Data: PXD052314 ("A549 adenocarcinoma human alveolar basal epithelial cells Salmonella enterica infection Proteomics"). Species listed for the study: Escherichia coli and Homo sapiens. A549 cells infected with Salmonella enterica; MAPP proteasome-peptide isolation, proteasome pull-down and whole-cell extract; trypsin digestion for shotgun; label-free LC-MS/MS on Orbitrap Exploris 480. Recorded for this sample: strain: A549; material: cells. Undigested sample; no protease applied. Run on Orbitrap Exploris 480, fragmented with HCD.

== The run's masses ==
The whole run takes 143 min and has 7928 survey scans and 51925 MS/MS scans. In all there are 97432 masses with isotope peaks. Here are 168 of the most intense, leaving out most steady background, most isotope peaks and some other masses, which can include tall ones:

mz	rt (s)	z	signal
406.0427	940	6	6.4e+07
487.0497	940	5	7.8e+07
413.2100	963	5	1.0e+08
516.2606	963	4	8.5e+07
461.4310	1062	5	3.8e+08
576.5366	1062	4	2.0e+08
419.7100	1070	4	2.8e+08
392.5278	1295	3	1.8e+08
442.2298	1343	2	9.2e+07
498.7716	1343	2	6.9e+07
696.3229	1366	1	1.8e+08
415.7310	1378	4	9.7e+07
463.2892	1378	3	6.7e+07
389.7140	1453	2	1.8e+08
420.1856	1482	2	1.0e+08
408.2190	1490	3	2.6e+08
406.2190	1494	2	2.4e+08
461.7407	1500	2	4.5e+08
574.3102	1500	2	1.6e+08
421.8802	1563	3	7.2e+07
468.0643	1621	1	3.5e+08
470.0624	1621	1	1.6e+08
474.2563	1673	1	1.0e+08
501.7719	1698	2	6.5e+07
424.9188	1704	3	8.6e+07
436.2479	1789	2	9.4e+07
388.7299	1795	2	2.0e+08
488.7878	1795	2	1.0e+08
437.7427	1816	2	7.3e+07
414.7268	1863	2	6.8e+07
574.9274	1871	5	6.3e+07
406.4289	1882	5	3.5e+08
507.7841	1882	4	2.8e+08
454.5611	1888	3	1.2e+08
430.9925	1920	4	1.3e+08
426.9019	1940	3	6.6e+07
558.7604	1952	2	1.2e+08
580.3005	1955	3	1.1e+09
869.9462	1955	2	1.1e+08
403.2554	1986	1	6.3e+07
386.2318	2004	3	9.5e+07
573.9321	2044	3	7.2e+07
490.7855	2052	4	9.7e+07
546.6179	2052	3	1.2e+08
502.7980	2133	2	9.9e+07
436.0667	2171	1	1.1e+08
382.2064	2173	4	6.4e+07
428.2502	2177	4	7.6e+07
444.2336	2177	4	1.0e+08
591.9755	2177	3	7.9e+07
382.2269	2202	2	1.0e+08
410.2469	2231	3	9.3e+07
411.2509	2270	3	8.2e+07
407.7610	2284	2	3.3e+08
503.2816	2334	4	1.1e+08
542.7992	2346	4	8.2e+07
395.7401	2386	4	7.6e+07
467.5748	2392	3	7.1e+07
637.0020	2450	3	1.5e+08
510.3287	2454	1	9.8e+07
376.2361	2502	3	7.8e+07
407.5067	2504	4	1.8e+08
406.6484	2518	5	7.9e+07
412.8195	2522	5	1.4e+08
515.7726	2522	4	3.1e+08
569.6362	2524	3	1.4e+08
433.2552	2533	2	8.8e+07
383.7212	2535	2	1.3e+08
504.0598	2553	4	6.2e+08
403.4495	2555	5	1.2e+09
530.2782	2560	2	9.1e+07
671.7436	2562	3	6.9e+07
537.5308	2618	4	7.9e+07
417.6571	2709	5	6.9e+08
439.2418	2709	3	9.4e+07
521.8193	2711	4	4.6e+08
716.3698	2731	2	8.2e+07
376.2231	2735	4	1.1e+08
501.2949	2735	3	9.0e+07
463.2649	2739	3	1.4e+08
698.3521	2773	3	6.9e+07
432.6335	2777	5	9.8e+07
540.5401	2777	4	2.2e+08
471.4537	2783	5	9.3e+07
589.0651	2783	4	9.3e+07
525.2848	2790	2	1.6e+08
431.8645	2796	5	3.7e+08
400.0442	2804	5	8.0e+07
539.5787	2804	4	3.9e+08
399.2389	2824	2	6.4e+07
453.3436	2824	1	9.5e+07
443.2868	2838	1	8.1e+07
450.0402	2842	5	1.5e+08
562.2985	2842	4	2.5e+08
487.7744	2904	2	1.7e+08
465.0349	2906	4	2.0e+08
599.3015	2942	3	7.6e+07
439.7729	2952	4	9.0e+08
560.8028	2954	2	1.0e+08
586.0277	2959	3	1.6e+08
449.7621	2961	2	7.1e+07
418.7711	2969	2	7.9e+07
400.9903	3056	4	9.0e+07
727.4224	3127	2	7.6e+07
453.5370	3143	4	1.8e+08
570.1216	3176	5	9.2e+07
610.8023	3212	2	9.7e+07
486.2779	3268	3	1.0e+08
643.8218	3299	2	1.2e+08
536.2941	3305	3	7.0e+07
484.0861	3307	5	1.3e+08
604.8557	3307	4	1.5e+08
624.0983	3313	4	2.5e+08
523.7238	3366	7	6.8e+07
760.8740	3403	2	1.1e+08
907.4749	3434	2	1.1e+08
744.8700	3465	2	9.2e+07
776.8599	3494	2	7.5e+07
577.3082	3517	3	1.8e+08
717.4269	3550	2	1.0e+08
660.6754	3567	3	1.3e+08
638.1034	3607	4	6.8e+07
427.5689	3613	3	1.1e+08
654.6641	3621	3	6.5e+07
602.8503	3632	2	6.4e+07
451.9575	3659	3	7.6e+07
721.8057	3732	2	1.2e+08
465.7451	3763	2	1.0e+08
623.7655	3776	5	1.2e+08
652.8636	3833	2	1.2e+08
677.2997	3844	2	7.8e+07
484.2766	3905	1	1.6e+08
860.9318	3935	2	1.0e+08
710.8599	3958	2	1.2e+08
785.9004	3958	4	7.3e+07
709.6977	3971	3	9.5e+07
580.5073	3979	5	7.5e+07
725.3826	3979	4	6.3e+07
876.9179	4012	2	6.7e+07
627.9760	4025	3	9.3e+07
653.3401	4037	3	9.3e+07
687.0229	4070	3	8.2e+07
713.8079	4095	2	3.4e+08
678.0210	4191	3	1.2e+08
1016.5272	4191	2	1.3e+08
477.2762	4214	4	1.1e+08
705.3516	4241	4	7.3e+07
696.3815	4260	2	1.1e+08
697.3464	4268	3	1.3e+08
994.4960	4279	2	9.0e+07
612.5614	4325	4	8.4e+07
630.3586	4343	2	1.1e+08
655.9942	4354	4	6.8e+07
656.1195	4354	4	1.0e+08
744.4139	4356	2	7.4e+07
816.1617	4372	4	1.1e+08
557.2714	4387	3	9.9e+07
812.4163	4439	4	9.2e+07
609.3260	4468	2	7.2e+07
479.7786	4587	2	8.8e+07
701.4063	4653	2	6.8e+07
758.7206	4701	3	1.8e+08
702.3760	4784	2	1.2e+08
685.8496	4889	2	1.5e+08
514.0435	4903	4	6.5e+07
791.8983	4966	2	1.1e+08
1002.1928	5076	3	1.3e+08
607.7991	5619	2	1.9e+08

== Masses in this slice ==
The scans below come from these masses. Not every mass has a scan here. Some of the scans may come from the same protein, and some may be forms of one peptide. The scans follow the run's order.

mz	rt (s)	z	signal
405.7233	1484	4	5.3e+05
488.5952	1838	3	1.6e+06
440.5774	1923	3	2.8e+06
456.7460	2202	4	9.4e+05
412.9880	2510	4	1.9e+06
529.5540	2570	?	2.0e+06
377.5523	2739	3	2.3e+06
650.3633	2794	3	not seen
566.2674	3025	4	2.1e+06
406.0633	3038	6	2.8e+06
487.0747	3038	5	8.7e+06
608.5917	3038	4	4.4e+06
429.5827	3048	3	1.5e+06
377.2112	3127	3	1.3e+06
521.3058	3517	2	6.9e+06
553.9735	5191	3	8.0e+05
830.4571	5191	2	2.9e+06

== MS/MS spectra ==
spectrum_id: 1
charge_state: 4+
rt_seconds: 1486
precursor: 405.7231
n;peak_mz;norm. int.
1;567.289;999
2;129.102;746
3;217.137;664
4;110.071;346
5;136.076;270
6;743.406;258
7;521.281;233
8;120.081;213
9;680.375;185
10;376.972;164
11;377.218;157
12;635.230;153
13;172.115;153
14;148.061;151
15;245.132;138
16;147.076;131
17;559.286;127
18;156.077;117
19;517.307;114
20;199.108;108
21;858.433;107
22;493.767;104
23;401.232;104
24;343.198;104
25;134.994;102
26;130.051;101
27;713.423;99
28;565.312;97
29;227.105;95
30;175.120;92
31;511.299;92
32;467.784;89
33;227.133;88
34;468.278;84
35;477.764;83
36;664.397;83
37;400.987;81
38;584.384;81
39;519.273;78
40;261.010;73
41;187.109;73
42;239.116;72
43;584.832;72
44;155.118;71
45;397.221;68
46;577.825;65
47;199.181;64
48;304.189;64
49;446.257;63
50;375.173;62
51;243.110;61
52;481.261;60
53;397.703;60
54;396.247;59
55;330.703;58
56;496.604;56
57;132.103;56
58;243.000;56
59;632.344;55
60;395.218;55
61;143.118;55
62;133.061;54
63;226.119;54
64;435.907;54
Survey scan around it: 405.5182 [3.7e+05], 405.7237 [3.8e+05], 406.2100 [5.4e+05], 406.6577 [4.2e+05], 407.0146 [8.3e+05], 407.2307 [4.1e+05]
Peak annotations: 175.120 is y_1 | 477.764 is y_9++ | 521.281 is y_10++ | 577.825 is y_11++ | 239.116 is b_2 | 110.071 is H immonium
Candidate: THNLLSSHVRGVGSR (fairly high, 90%)
Protein: Multifunctional methyltransferase subunit TRM112-like protein (TRMT112, Q9UI30)

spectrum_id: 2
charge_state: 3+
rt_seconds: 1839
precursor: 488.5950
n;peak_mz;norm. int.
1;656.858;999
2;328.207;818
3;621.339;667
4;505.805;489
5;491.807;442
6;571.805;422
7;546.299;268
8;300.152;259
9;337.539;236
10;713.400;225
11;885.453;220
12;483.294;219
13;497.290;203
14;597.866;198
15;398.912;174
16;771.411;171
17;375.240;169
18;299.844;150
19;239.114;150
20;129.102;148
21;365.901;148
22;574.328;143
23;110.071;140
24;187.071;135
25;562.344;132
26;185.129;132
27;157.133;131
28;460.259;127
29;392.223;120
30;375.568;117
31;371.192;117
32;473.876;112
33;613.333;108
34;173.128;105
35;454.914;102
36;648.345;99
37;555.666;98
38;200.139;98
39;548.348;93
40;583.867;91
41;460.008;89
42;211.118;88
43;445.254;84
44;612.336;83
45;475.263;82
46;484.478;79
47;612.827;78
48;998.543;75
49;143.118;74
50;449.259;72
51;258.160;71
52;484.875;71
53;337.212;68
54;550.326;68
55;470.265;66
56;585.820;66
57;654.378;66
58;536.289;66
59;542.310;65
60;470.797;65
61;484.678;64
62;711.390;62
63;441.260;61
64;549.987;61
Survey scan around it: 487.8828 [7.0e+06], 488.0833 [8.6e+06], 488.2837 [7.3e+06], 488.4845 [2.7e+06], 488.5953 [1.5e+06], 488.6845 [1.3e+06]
Peak annotations: 475.263 is y_5 | 574.328 is y_6 | 711.390 is y_7 | 885.453 is y_9 | 998.543 is y_10 | 613.333 is y_12++ | 454.914 is y_13+++ | 239.114 is b_2 | 648.345 is b_6-H2O | 211.118 is a_2 | 110.071 is H immonium
Candidate: THNLLSSHVRGVGS (fairly high, 90%)
Protein: Multifunctional methyltransferase subunit TRM112-like protein (TRMT112, Q9UI30)

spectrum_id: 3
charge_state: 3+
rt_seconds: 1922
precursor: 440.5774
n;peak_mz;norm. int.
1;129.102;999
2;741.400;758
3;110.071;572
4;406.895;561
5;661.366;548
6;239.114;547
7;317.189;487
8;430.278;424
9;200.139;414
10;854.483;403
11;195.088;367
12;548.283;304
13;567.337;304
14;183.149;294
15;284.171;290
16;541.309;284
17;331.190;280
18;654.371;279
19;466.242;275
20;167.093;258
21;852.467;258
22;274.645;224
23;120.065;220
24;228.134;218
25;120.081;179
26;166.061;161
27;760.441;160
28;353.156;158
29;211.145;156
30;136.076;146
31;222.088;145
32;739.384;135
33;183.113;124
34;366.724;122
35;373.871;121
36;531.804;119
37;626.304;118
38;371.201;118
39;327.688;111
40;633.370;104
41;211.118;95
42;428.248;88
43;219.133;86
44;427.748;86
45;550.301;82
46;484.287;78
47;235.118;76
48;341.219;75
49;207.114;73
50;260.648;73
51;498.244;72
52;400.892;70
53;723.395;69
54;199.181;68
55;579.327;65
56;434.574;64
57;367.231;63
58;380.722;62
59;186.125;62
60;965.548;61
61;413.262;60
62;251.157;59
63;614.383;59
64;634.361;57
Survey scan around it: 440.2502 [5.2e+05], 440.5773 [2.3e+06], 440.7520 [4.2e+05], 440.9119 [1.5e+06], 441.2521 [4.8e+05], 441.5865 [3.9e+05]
Compared with scan 2, the neutral mass is about 144.05 Da lighter. The peaks in common include scan 2's b_2. Moved by the same mass, divided by the ion's charge: scan 2's y_6 to 430.278 (y_4 here), y_7 to 567.337 (y_5 here), y_9 to 741.400 (y_7 here), y_10 to 854.483 (y_8 here), y_12++ to 541.309 (y_10++ here).
Peak annotations: 430.278 is y_4 | 567.337 is y_5 | 284.171 is y_5++ | 654.371 is y_6 | 327.688 is y_6++ | 741.400 is y_7 | 371.201 is y_7++ | 854.483 is y_8 | 427.748 is y_8++ | 484.287 is y_9++ | 541.309 is y_10++ | 406.895 is y_11+++ | 239.114 is b_2 | 353.156 is b_3 | 466.242 is b_4 | 579.327 is b_5 | 723.395 is y_7-H2O | 211.118 is a_2 | 434.574 is p-H2O+++ | 341.219 is NLL internal | 428.248 is NLLS internal | 110.071 is H immonium
Candidate: THNLLSSHVRGV (high, 99%)
Protein: Multifunctional methyltransferase subunit TRM112-like protein (TRMT112, Q9UI30)

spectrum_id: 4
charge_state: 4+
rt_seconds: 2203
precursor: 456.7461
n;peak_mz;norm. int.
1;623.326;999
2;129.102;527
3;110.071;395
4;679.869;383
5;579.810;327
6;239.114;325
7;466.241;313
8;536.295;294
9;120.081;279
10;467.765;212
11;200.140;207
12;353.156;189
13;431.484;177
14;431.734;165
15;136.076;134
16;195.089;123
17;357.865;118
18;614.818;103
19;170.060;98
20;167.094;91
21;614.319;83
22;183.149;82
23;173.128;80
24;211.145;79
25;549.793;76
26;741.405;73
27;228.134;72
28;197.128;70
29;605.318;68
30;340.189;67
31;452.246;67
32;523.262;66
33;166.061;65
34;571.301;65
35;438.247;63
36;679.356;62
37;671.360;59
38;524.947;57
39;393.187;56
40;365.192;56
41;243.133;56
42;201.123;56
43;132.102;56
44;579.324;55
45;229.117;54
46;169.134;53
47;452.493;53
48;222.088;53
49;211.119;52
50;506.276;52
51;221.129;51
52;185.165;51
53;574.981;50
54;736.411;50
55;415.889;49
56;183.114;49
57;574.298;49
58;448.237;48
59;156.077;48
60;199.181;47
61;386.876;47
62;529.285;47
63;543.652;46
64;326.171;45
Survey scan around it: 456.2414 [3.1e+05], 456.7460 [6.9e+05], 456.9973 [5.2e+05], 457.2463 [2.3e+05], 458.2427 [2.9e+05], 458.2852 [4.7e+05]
Relative to scan 1, the neutral mass is about 204.09 Da heavier. Recurring here: that scan's b_2. Moved by the same mass, divided by the ion's charge: that scan's y_9++ to 579.810 (y_11++ here), y_10++ to 623.326 (y_12++ here).
Peak annotations: 523.262 is y_5 | 679.356 is y_7 | 467.765 is y_9++ | 536.295 is y_10++ | 357.865 is y_10+++ | 579.810 is y_11++ | 386.876 is y_11+++ | 623.326 is y_12++ | 415.889 is y_12+++ | 736.411 is y_14++ | 529.285 is y_15+++ | 574.981 is y_16+++ | 431.484 is y_16++++ | 239.114 is b_2 | 353.156 is b_3 | 466.241 is b_4 | 579.324 is b_5 | 679.869 is b_13++ | 571.301 is y_11-NH3++ | 614.319 is y_12-H2O++ | 614.818 is y_12-NH3++ | 671.360 is b_13-NH3++ | 211.119 is a_2 | 438.247 is a_4 | 452.246 is p-H2O++++ | 452.493 is p-NH3++++ | 173.128 is LS-CO internal | 183.114 is LS-H2O internal | 200.140 is NL-CO internal | 201.123 is LS internal | 228.134 is NL internal | 365.192 is HNL internal | 110.071 is H immonium | 120.081 is F immonium | 431.734 is y_16++++ isotope
Candidate: THNLLSSHVRGVGSRGF (high, 99%)
Protein: Multifunctional methyltransferase subunit TRM112-like protein (TRMT112, Q9UI30)

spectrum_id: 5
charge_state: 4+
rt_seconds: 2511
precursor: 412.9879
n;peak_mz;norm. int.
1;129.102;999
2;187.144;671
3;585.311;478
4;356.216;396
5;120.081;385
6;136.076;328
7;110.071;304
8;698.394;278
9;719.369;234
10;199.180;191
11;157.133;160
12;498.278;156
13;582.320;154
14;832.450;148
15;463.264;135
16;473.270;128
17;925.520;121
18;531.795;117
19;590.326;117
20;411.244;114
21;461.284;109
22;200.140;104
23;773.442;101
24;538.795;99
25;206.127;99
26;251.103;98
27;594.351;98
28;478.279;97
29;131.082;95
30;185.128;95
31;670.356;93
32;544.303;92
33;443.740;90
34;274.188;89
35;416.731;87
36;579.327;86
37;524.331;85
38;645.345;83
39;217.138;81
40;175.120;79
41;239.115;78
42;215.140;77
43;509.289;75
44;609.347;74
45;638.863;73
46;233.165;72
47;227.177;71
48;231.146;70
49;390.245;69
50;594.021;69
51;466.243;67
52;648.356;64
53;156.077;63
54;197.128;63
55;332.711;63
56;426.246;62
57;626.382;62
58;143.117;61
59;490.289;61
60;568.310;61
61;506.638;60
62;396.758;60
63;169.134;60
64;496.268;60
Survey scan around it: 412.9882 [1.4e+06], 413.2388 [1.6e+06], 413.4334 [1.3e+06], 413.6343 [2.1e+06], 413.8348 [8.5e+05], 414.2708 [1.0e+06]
Peak annotations: 175.120 is y_1 | 274.188 is y_2 | 411.244 is y_3 | 206.127 is y_3++ | 498.278 is y_4 | 585.311 is y_5 | 698.394 is y_6 | 925.520 is y_8 | 463.264 is y_8++ | 531.795 is y_9++ | 582.320 is y_10++ | 638.863 is y_11++ | 426.246 is y_11+++ | 506.638 is y_13+++ | 466.243 is LTHN internal | 478.279 is HNLL internal | 110.071 is H immonium
Candidate: MKLLTHNLLSSHVR (high, 99%)
Protein: Multifunctional methyltransferase subunit TRM112-like protein (TRMT112, Q9UI30)

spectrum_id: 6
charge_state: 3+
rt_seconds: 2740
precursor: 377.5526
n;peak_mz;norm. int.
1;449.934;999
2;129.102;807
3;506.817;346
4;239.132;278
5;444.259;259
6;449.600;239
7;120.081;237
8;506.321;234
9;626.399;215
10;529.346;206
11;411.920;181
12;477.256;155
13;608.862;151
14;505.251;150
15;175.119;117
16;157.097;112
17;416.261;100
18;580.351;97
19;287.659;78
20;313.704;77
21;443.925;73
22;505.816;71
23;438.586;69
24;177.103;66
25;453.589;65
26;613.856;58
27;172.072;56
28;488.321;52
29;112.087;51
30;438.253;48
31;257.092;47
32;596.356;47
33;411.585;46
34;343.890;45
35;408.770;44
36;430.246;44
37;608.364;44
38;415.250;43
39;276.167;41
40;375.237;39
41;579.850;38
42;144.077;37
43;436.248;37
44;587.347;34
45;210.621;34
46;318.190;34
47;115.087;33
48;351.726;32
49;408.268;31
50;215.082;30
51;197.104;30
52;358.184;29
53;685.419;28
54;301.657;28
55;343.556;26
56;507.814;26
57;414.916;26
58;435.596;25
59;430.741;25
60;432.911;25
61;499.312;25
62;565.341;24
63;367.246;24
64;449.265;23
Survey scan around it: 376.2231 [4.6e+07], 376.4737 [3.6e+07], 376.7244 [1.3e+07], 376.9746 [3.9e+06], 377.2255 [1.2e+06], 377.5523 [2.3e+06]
Peak annotations: 416.261 is y_3 | 529.346 is y_4 | 626.399 is y_5 | 313.704 is y_5++ | 358.184 is b_4 | 505.251 is b_5 | 301.657 is b_6++ | 436.248 is b_8++ | 477.256 is a_5 | 112.087 is R-NH3 immonium | 120.081 is F immonium
Candidate: GSRGFPLRLQ (high, 99%)
Protein: Multifunctional methyltransferase subunit TRM112-like protein (TRMT112, Q9UI30)

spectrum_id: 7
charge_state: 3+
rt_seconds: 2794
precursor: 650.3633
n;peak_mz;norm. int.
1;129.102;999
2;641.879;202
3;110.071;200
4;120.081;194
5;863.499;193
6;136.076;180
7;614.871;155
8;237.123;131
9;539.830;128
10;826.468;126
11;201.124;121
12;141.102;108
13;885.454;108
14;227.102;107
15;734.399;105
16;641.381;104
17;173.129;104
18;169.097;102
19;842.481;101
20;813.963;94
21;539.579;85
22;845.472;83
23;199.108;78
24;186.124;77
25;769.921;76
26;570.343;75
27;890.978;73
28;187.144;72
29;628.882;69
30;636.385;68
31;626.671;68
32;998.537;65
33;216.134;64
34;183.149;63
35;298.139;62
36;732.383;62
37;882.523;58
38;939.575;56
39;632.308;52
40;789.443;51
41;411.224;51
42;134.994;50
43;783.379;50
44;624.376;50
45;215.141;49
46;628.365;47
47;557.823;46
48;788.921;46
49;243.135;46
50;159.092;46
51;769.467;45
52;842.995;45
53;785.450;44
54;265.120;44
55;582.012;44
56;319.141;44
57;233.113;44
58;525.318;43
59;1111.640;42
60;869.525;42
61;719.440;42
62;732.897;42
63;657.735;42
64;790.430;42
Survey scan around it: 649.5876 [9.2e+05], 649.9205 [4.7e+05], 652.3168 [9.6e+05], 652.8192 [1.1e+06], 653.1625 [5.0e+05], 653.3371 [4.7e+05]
Compared with scan 5, this peptide measures about 300.15 Da heavier. Moved by the same mass, divided by the ion's charge: scan 5's y_5 to 885.454 (y_9 here), y_6 to 998.537 (y_10 here), y_10++ to 732.383 (y_14++ here), y_11++ to 788.921 (y_15++ here).
Peak annotations: 885.454 is y_9 | 998.537 is y_10 | 1111.640 is y_11 | 732.383 is y_14++ | 788.921 is y_15++ | 845.472 is y_16++ | 570.343 is b_5-NH3 | 411.224 is b_7-NH3++ | 110.071 is H immonium
Candidate: MKLLTHNLLSSHVRGVGS (fairly high, 90%)
Protein: Multifunctional methyltransferase subunit TRM112-like protein (TRMT112, Q9UI30)

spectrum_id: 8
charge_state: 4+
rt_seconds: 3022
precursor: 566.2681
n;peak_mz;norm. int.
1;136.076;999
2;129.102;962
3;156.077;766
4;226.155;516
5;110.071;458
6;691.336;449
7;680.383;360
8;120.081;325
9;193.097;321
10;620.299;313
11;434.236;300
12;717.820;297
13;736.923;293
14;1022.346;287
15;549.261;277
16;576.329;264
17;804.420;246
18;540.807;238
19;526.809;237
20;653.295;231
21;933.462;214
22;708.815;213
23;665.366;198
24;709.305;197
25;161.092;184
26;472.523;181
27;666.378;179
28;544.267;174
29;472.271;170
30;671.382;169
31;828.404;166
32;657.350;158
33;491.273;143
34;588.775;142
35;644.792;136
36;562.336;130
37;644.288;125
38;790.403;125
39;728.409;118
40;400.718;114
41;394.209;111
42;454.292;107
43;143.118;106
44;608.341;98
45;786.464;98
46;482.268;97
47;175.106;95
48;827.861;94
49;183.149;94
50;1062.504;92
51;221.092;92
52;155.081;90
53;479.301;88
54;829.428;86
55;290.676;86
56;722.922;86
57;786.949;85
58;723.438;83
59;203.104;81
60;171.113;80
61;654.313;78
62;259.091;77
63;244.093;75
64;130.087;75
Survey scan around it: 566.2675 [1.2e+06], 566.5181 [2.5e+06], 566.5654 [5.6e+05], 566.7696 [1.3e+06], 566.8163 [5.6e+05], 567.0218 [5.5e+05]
Peak annotations: 156.077 is y_1 | 544.267 is y_4 | 657.350 is y_5 | 804.420 is y_6 | 933.462 is y_7 | 1062.504 is y_8 | 588.775 is y_9++ | 653.295 is y_10++ | 717.820 is y_11++ | 827.861 is y_13++ | 226.155 is b_2 | 479.301 is b_5 | 608.341 is b_6 | 665.366 is b_7 | 644.288 is y_10-H2O++ | 708.815 is y_11-H2O++ | 709.305 is y_11-NH3++ | 155.081 is GP internal | 193.097 is GY-CO internal | 221.092 is GY internal | 244.093 is EN internal | 259.091 is EE internal | 110.071 is H immonium | 120.081 is F immonium | 136.076 is Y immonium | 644.792 is y_10-H2O++ isotope
Candidate: PKGPVEGYEENEEFLRTMH (high, 99%)
Protein: Multifunctional methyltransferase subunit TRM112-like protein (TRMT112, Q9UI30)
Likely also present: TTTLAFKFRHGVIVAADSRAT (4+), giving 203.104 is b_2 | 434.236 is y_4 | 549.261 is y_5 | 620.299 is y_6 | 691.336 is y_7 | 790.403 is y_8

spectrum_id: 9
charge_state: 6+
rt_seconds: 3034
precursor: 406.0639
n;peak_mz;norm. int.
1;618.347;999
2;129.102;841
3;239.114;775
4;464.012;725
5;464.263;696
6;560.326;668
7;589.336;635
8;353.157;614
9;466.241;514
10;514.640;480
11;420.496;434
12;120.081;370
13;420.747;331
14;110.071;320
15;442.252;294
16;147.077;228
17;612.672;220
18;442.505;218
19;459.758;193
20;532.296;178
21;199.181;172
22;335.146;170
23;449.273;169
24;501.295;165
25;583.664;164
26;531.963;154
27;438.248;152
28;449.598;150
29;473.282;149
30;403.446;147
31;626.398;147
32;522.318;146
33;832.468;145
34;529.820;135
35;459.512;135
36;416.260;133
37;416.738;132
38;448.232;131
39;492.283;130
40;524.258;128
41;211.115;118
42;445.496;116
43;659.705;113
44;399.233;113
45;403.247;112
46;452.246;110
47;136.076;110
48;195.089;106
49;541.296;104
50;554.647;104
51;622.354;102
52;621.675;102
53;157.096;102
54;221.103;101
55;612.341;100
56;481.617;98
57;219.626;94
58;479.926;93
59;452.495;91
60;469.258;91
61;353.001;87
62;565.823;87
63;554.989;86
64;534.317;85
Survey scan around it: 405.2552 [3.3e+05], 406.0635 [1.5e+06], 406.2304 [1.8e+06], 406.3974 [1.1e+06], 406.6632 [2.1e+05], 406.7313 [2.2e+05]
Against scan 4, this peptide measures about 607.38 Da heavier. Recurring here: that scan's b_2, b_3 and b_4. Shifted by that mass, divided by the ion's charge: that scan's y_10+++ to 560.326 (y_15+++ here), y_11+++ to 589.336 (y_16+++ here), y_12+++ to 618.347 (y_17+++ here).
Peak annotations: 147.077 is y_1 | 416.260 is y_3 | 626.398 is y_5 | 565.823 is y_10++ | 481.617 is y_13+++ | 514.640 is y_14+++ | 560.326 is y_15+++ | 589.336 is y_16+++ | 618.347 is y_17+++ | 239.114 is b_2 | 353.157 is b_3 | 466.241 is b_4 | 399.233 is y_3-NH3 | 221.103 is b_2-H2O | 335.146 is b_3-H2O | 448.232 is b_4-H2O | 438.248 is a_4 | 129.102 is GV-CO internal | 157.096 is GV internal | 110.071 is H immonium | 120.081 is F immonium
Candidate: THNLLSSHVRGVGSRGFPLRLQ (high, 99%)
Protein: Multifunctional methyltransferase subunit TRM112-like protein (TRMT112, Q9UI30)

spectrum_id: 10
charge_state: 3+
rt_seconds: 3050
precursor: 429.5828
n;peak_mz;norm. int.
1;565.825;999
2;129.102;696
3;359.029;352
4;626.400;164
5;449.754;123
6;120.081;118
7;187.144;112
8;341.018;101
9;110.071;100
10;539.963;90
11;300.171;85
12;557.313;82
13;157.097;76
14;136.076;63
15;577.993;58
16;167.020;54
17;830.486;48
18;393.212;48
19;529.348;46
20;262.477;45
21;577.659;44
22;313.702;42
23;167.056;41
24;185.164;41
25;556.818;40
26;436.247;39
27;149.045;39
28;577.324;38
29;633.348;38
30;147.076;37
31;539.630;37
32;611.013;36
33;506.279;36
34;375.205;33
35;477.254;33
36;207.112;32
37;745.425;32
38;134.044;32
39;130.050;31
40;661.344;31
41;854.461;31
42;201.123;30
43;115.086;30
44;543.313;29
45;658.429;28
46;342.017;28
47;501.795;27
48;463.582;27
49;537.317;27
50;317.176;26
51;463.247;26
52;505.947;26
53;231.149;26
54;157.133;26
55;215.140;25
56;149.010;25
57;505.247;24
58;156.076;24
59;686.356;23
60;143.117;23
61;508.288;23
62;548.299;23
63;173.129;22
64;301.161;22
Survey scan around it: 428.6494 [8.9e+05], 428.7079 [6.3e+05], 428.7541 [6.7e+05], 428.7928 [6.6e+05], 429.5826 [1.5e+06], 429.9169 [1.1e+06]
Against scan 6, the neutral mass is about 156.09 Da heavier. Shared peaks include that scan's y_4, y_5 and y_5++. Moved by the same mass: that scan's b_5 to 661.344 (b_7 here).
Peak annotations: 147.076 is y_1 | 529.348 is y_4 | 626.400 is y_5 | 313.702 is y_5++ | 830.486 is y_7 | 537.317 is y_9++ | 565.825 is y_10++ | 157.097 is b_2 | 661.344 is b_7 | 436.247 is b_9++ | 130.050 is y_1-NH3 | 556.818 is y_10-H2O++ | 557.313 is y_10-NH3++ | 854.461 is b_9-NH3 | 129.102 is a_2 | 633.348 is a_7 | 301.161 is GSR internal | 120.081 is F immonium
Candidate: GVGSRGFPLRLQ (high, 99%)
Protein: Multifunctional methyltransferase subunit TRM112-like protein (TRMT112, Q9UI30)

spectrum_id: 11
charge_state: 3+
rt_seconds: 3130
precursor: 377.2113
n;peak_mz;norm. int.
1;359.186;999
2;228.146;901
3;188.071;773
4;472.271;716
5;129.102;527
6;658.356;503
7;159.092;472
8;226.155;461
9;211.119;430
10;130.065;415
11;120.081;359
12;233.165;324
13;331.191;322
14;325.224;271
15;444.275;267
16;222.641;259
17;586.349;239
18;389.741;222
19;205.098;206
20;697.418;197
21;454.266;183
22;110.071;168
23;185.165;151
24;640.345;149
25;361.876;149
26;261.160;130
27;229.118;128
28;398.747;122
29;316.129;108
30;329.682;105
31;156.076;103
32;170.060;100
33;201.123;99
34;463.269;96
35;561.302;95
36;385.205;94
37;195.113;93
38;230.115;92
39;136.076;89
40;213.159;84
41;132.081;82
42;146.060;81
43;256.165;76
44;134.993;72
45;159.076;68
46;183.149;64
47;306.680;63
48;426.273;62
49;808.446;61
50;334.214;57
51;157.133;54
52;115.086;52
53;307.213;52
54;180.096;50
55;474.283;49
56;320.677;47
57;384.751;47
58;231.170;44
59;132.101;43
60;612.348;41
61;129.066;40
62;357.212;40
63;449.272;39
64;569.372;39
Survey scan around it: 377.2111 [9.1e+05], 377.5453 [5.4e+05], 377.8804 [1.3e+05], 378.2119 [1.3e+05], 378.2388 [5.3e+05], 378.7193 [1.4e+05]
Peak annotations: 205.098 is y_1 | 561.302 is y_4 | 658.356 is y_5 | 329.682 is y_5++ | 228.146 is b_2 | 359.186 is b_3 | 180.096 is b_3++ | 472.271 is b_4 | 697.418 is b_6 | 398.747 is b_7++ | 463.269 is b_8++ | 316.129 is y_2-H2O | 640.345 is y_5-H2O | 320.677 is y_5-H2O++ | 211.119 is b_2-NH3 | 389.741 is b_7-H2O++ | 331.191 is a_3 | 444.275 is a_4 | 201.123 is VE-CO internal | 226.155 is PK internal | 229.118 is VE internal | 325.224 is PKV internal | 357.212 is KVE internal | 454.266 is PKVE internal | 159.092 is W immonium
Candidate: ARMIPKVEW (high, 99%)
Protein: Multifunctional methyltransferase subunit TRM112-like protein (TRMT112, Q9UI30)

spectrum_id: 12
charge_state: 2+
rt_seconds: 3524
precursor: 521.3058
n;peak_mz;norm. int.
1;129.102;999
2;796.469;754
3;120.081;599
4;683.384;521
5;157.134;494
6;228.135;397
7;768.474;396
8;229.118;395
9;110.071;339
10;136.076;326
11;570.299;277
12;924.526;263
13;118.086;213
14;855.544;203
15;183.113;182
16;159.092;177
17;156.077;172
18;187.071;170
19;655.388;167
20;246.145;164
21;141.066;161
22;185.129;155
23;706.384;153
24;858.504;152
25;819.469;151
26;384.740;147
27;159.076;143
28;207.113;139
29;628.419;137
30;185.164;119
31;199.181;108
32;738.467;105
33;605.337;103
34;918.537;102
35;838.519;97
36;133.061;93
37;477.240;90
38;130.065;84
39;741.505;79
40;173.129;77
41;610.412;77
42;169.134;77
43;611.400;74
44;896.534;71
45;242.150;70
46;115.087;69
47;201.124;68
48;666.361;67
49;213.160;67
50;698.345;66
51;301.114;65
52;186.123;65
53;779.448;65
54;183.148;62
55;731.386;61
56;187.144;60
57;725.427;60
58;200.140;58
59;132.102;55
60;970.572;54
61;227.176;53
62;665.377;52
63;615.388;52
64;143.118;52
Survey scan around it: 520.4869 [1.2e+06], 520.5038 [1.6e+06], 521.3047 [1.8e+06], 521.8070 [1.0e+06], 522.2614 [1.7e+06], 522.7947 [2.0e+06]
Peak annotations: 118.086 is y_1 | 246.145 is y_2 | 628.419 is y_5 | 741.505 is y_6 | 855.544 is y_7 | 970.572 is y_8 | 187.071 is b_2 | 301.114 is b_3 | 570.299 is b_5 | 683.384 is b_6 | 796.469 is b_7 | 924.526 is b_8 | 228.135 is y_2-H2O | 229.118 is y_2-NH3 | 838.519 is y_7-NH3 | 665.377 is b_6-H2O | 666.361 is b_6-NH3 | 779.448 is b_7-NH3 | 159.076 is a_2 | 655.388 is a_6 | 768.474 is a_7 | 896.534 is a_8
Candidate: ADNLRLIQV (high, 99%)
Protein: Multifunctional methyltransferase subunit TRM112-like protein (TRMT112, Q9UI30)

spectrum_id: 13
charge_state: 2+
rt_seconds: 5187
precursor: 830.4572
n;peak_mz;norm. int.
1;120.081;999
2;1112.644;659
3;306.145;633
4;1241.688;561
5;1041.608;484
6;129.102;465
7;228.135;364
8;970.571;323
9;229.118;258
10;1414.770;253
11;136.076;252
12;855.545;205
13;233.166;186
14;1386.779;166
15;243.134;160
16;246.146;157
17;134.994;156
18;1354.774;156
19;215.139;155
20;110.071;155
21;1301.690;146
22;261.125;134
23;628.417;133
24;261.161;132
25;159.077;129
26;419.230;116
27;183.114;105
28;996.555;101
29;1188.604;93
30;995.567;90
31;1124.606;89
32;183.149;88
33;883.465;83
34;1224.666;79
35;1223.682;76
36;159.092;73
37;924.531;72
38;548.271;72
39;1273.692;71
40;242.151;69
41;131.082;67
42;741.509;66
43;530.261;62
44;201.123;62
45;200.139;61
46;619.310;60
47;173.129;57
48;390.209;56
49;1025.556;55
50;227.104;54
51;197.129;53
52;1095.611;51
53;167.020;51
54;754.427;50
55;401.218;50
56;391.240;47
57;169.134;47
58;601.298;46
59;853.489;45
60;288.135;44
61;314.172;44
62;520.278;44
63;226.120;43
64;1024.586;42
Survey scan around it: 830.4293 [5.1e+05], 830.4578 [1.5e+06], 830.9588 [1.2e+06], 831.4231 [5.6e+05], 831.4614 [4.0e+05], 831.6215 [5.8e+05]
Relative to scan 12, the neutral mass is about 618.30 Da heavier. Shared peaks include scan 12's y_2, y_5, y_7 and y_8. Moved by the same mass: that scan's b_5 to 1188.604 (b_11 here), b_6 to 1301.690 (b_12 here), b_7 to 1414.770 (b_13 here).
Peak annotations: 246.146 is y_2 | 628.417 is y_5 | 855.545 is y_7 | 970.571 is y_8 | 1041.608 is y_9 | 1112.644 is y_10 | 1241.688 is y_11 | 1354.774 is y_12 | 159.077 is b_2 | 306.145 is b_3 | 419.230 is b_4 | 548.271 is b_5 | 619.310 is b_6 | 1188.604 is b_11 | 1301.690 is b_12 | 1414.770 is b_13 | 228.135 is y_2-H2O | 229.118 is y_2-NH3 | 1024.586 is y_9-NH3 | 1095.611 is y_10-NH3 | 1223.682 is y_11-H2O | 1224.666 is y_11-NH3 | 288.135 is b_3-H2O | 401.218 is b_4-H2O | 530.261 is b_5-H2O | 601.298 is b_6-H2O | 131.082 is a_2 | 520.278 is a_5 | 1273.692 is a_12 | 1386.779 is a_13 | 215.139 is LE-CO internal | 233.166 is FL-CO internal | 242.151 is IQ internal | 243.134 is LE internal | 261.161 is FL internal | 314.172 is LEA internal | 120.081 is F immonium
Candidate: SAFLEAADNLRLIQV (high, 99%)
Protein: Multifunctional methyltransferase subunit TRM112-like protein (TRMT112, Q9UI30)

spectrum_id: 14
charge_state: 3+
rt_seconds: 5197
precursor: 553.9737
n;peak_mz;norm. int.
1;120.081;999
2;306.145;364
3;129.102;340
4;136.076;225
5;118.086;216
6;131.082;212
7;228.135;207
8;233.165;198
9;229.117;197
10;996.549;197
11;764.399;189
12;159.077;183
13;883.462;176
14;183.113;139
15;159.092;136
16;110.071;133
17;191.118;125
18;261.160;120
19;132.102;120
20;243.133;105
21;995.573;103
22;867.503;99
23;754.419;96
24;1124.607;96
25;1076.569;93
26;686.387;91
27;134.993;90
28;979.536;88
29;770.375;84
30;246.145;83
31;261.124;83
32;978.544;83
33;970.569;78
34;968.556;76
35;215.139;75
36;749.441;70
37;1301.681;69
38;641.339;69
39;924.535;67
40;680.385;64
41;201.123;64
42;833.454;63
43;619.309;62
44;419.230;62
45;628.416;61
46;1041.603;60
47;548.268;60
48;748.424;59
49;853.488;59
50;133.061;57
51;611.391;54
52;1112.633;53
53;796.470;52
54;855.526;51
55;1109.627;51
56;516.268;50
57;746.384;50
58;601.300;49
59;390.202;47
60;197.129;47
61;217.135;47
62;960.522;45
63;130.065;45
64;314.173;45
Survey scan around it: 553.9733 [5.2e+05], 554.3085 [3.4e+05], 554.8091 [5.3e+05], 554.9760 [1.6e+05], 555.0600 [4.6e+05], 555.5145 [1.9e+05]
The same neutral mass as scan 13, in a different charge state and at about the same time. Recurring here: that scan's b_5, b_6, b_12, y_2, y_5, y_8, y_9 and y_10.
Peak annotations: 118.086 is y_1 | 246.145 is y_2 | 628.416 is y_5 | 970.569 is y_8 | 1041.603 is y_9 | 1112.633 is y_10 | 159.077 is b_2 | 306.145 is b_3 | 419.230 is b_4 | 548.268 is b_5 | 619.309 is b_6 | 1301.681 is b_12 | 228.135 is y_2-H2O | 229.117 is y_2-NH3 | 611.391 is y_5-NH3 | 601.300 is b_6-H2O | 131.082 is a_2 | 314.173 is LEA internal | 390.202 is FLE internal | 120.081 is F immonium
Candidate: SAFLEAADNLRLIQV (high, 99%)
Protein: Multifunctional methyltransferase subunit TRM112-like protein (TRMT112, Q9UI30)
Likely also present: RLTDSLFLWVGATPHLRNL (4+), giving 132.102 is y_1 | 686.387 is b_6 | 749.441 is y_6 | 833.454 is b_7 | 978.544 is y_9

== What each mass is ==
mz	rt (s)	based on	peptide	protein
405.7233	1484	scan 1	THNLLSSHVRGVGSR	TRMT112
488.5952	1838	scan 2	THNLLSSHVRGVGS	TRMT112
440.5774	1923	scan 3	THNLLSSHVRGV	TRMT112
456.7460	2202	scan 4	THNLLSSHVRGVGSRGF	TRMT112
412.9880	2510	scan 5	MKLLTHNLLSSHVR	TRMT112
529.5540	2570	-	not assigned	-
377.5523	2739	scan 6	GSRGFPLRLQ	TRMT112
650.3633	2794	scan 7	MKLLTHNLLSSHVRGVGS	TRMT112
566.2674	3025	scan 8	PKGPVEGYEENEEFLRTMH	TRMT112
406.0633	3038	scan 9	THNLLSSHVRGVGSRGFPLRLQ	TRMT112
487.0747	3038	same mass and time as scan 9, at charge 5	THNLLSSHVRGVGSRGFPLRLQ	TRMT112
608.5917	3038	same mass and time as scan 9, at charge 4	THNLLSSHVRGVGSRGFPLRLQ	TRMT112
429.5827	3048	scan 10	GVGSRGFPLRLQ	TRMT112
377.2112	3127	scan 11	ARMIPKVEW	TRMT112
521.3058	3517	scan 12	ADNLRLIQV	TRMT112
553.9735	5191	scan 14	SAFLEAADNLRLIQV	TRMT112
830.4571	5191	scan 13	SAFLEAADNLRLIQV	TRMT112

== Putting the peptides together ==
- Scans 1, 2, 3, 4, 5, 6, 7, 8, 9, 10, 11, 12, 13 and 14: 13 peptides of Multifunctional methyltransferase subunit TRM112-like protein (TRMT112, Q9UI30). These scans cover residues 1-26 and 43-85 of its 125 residues.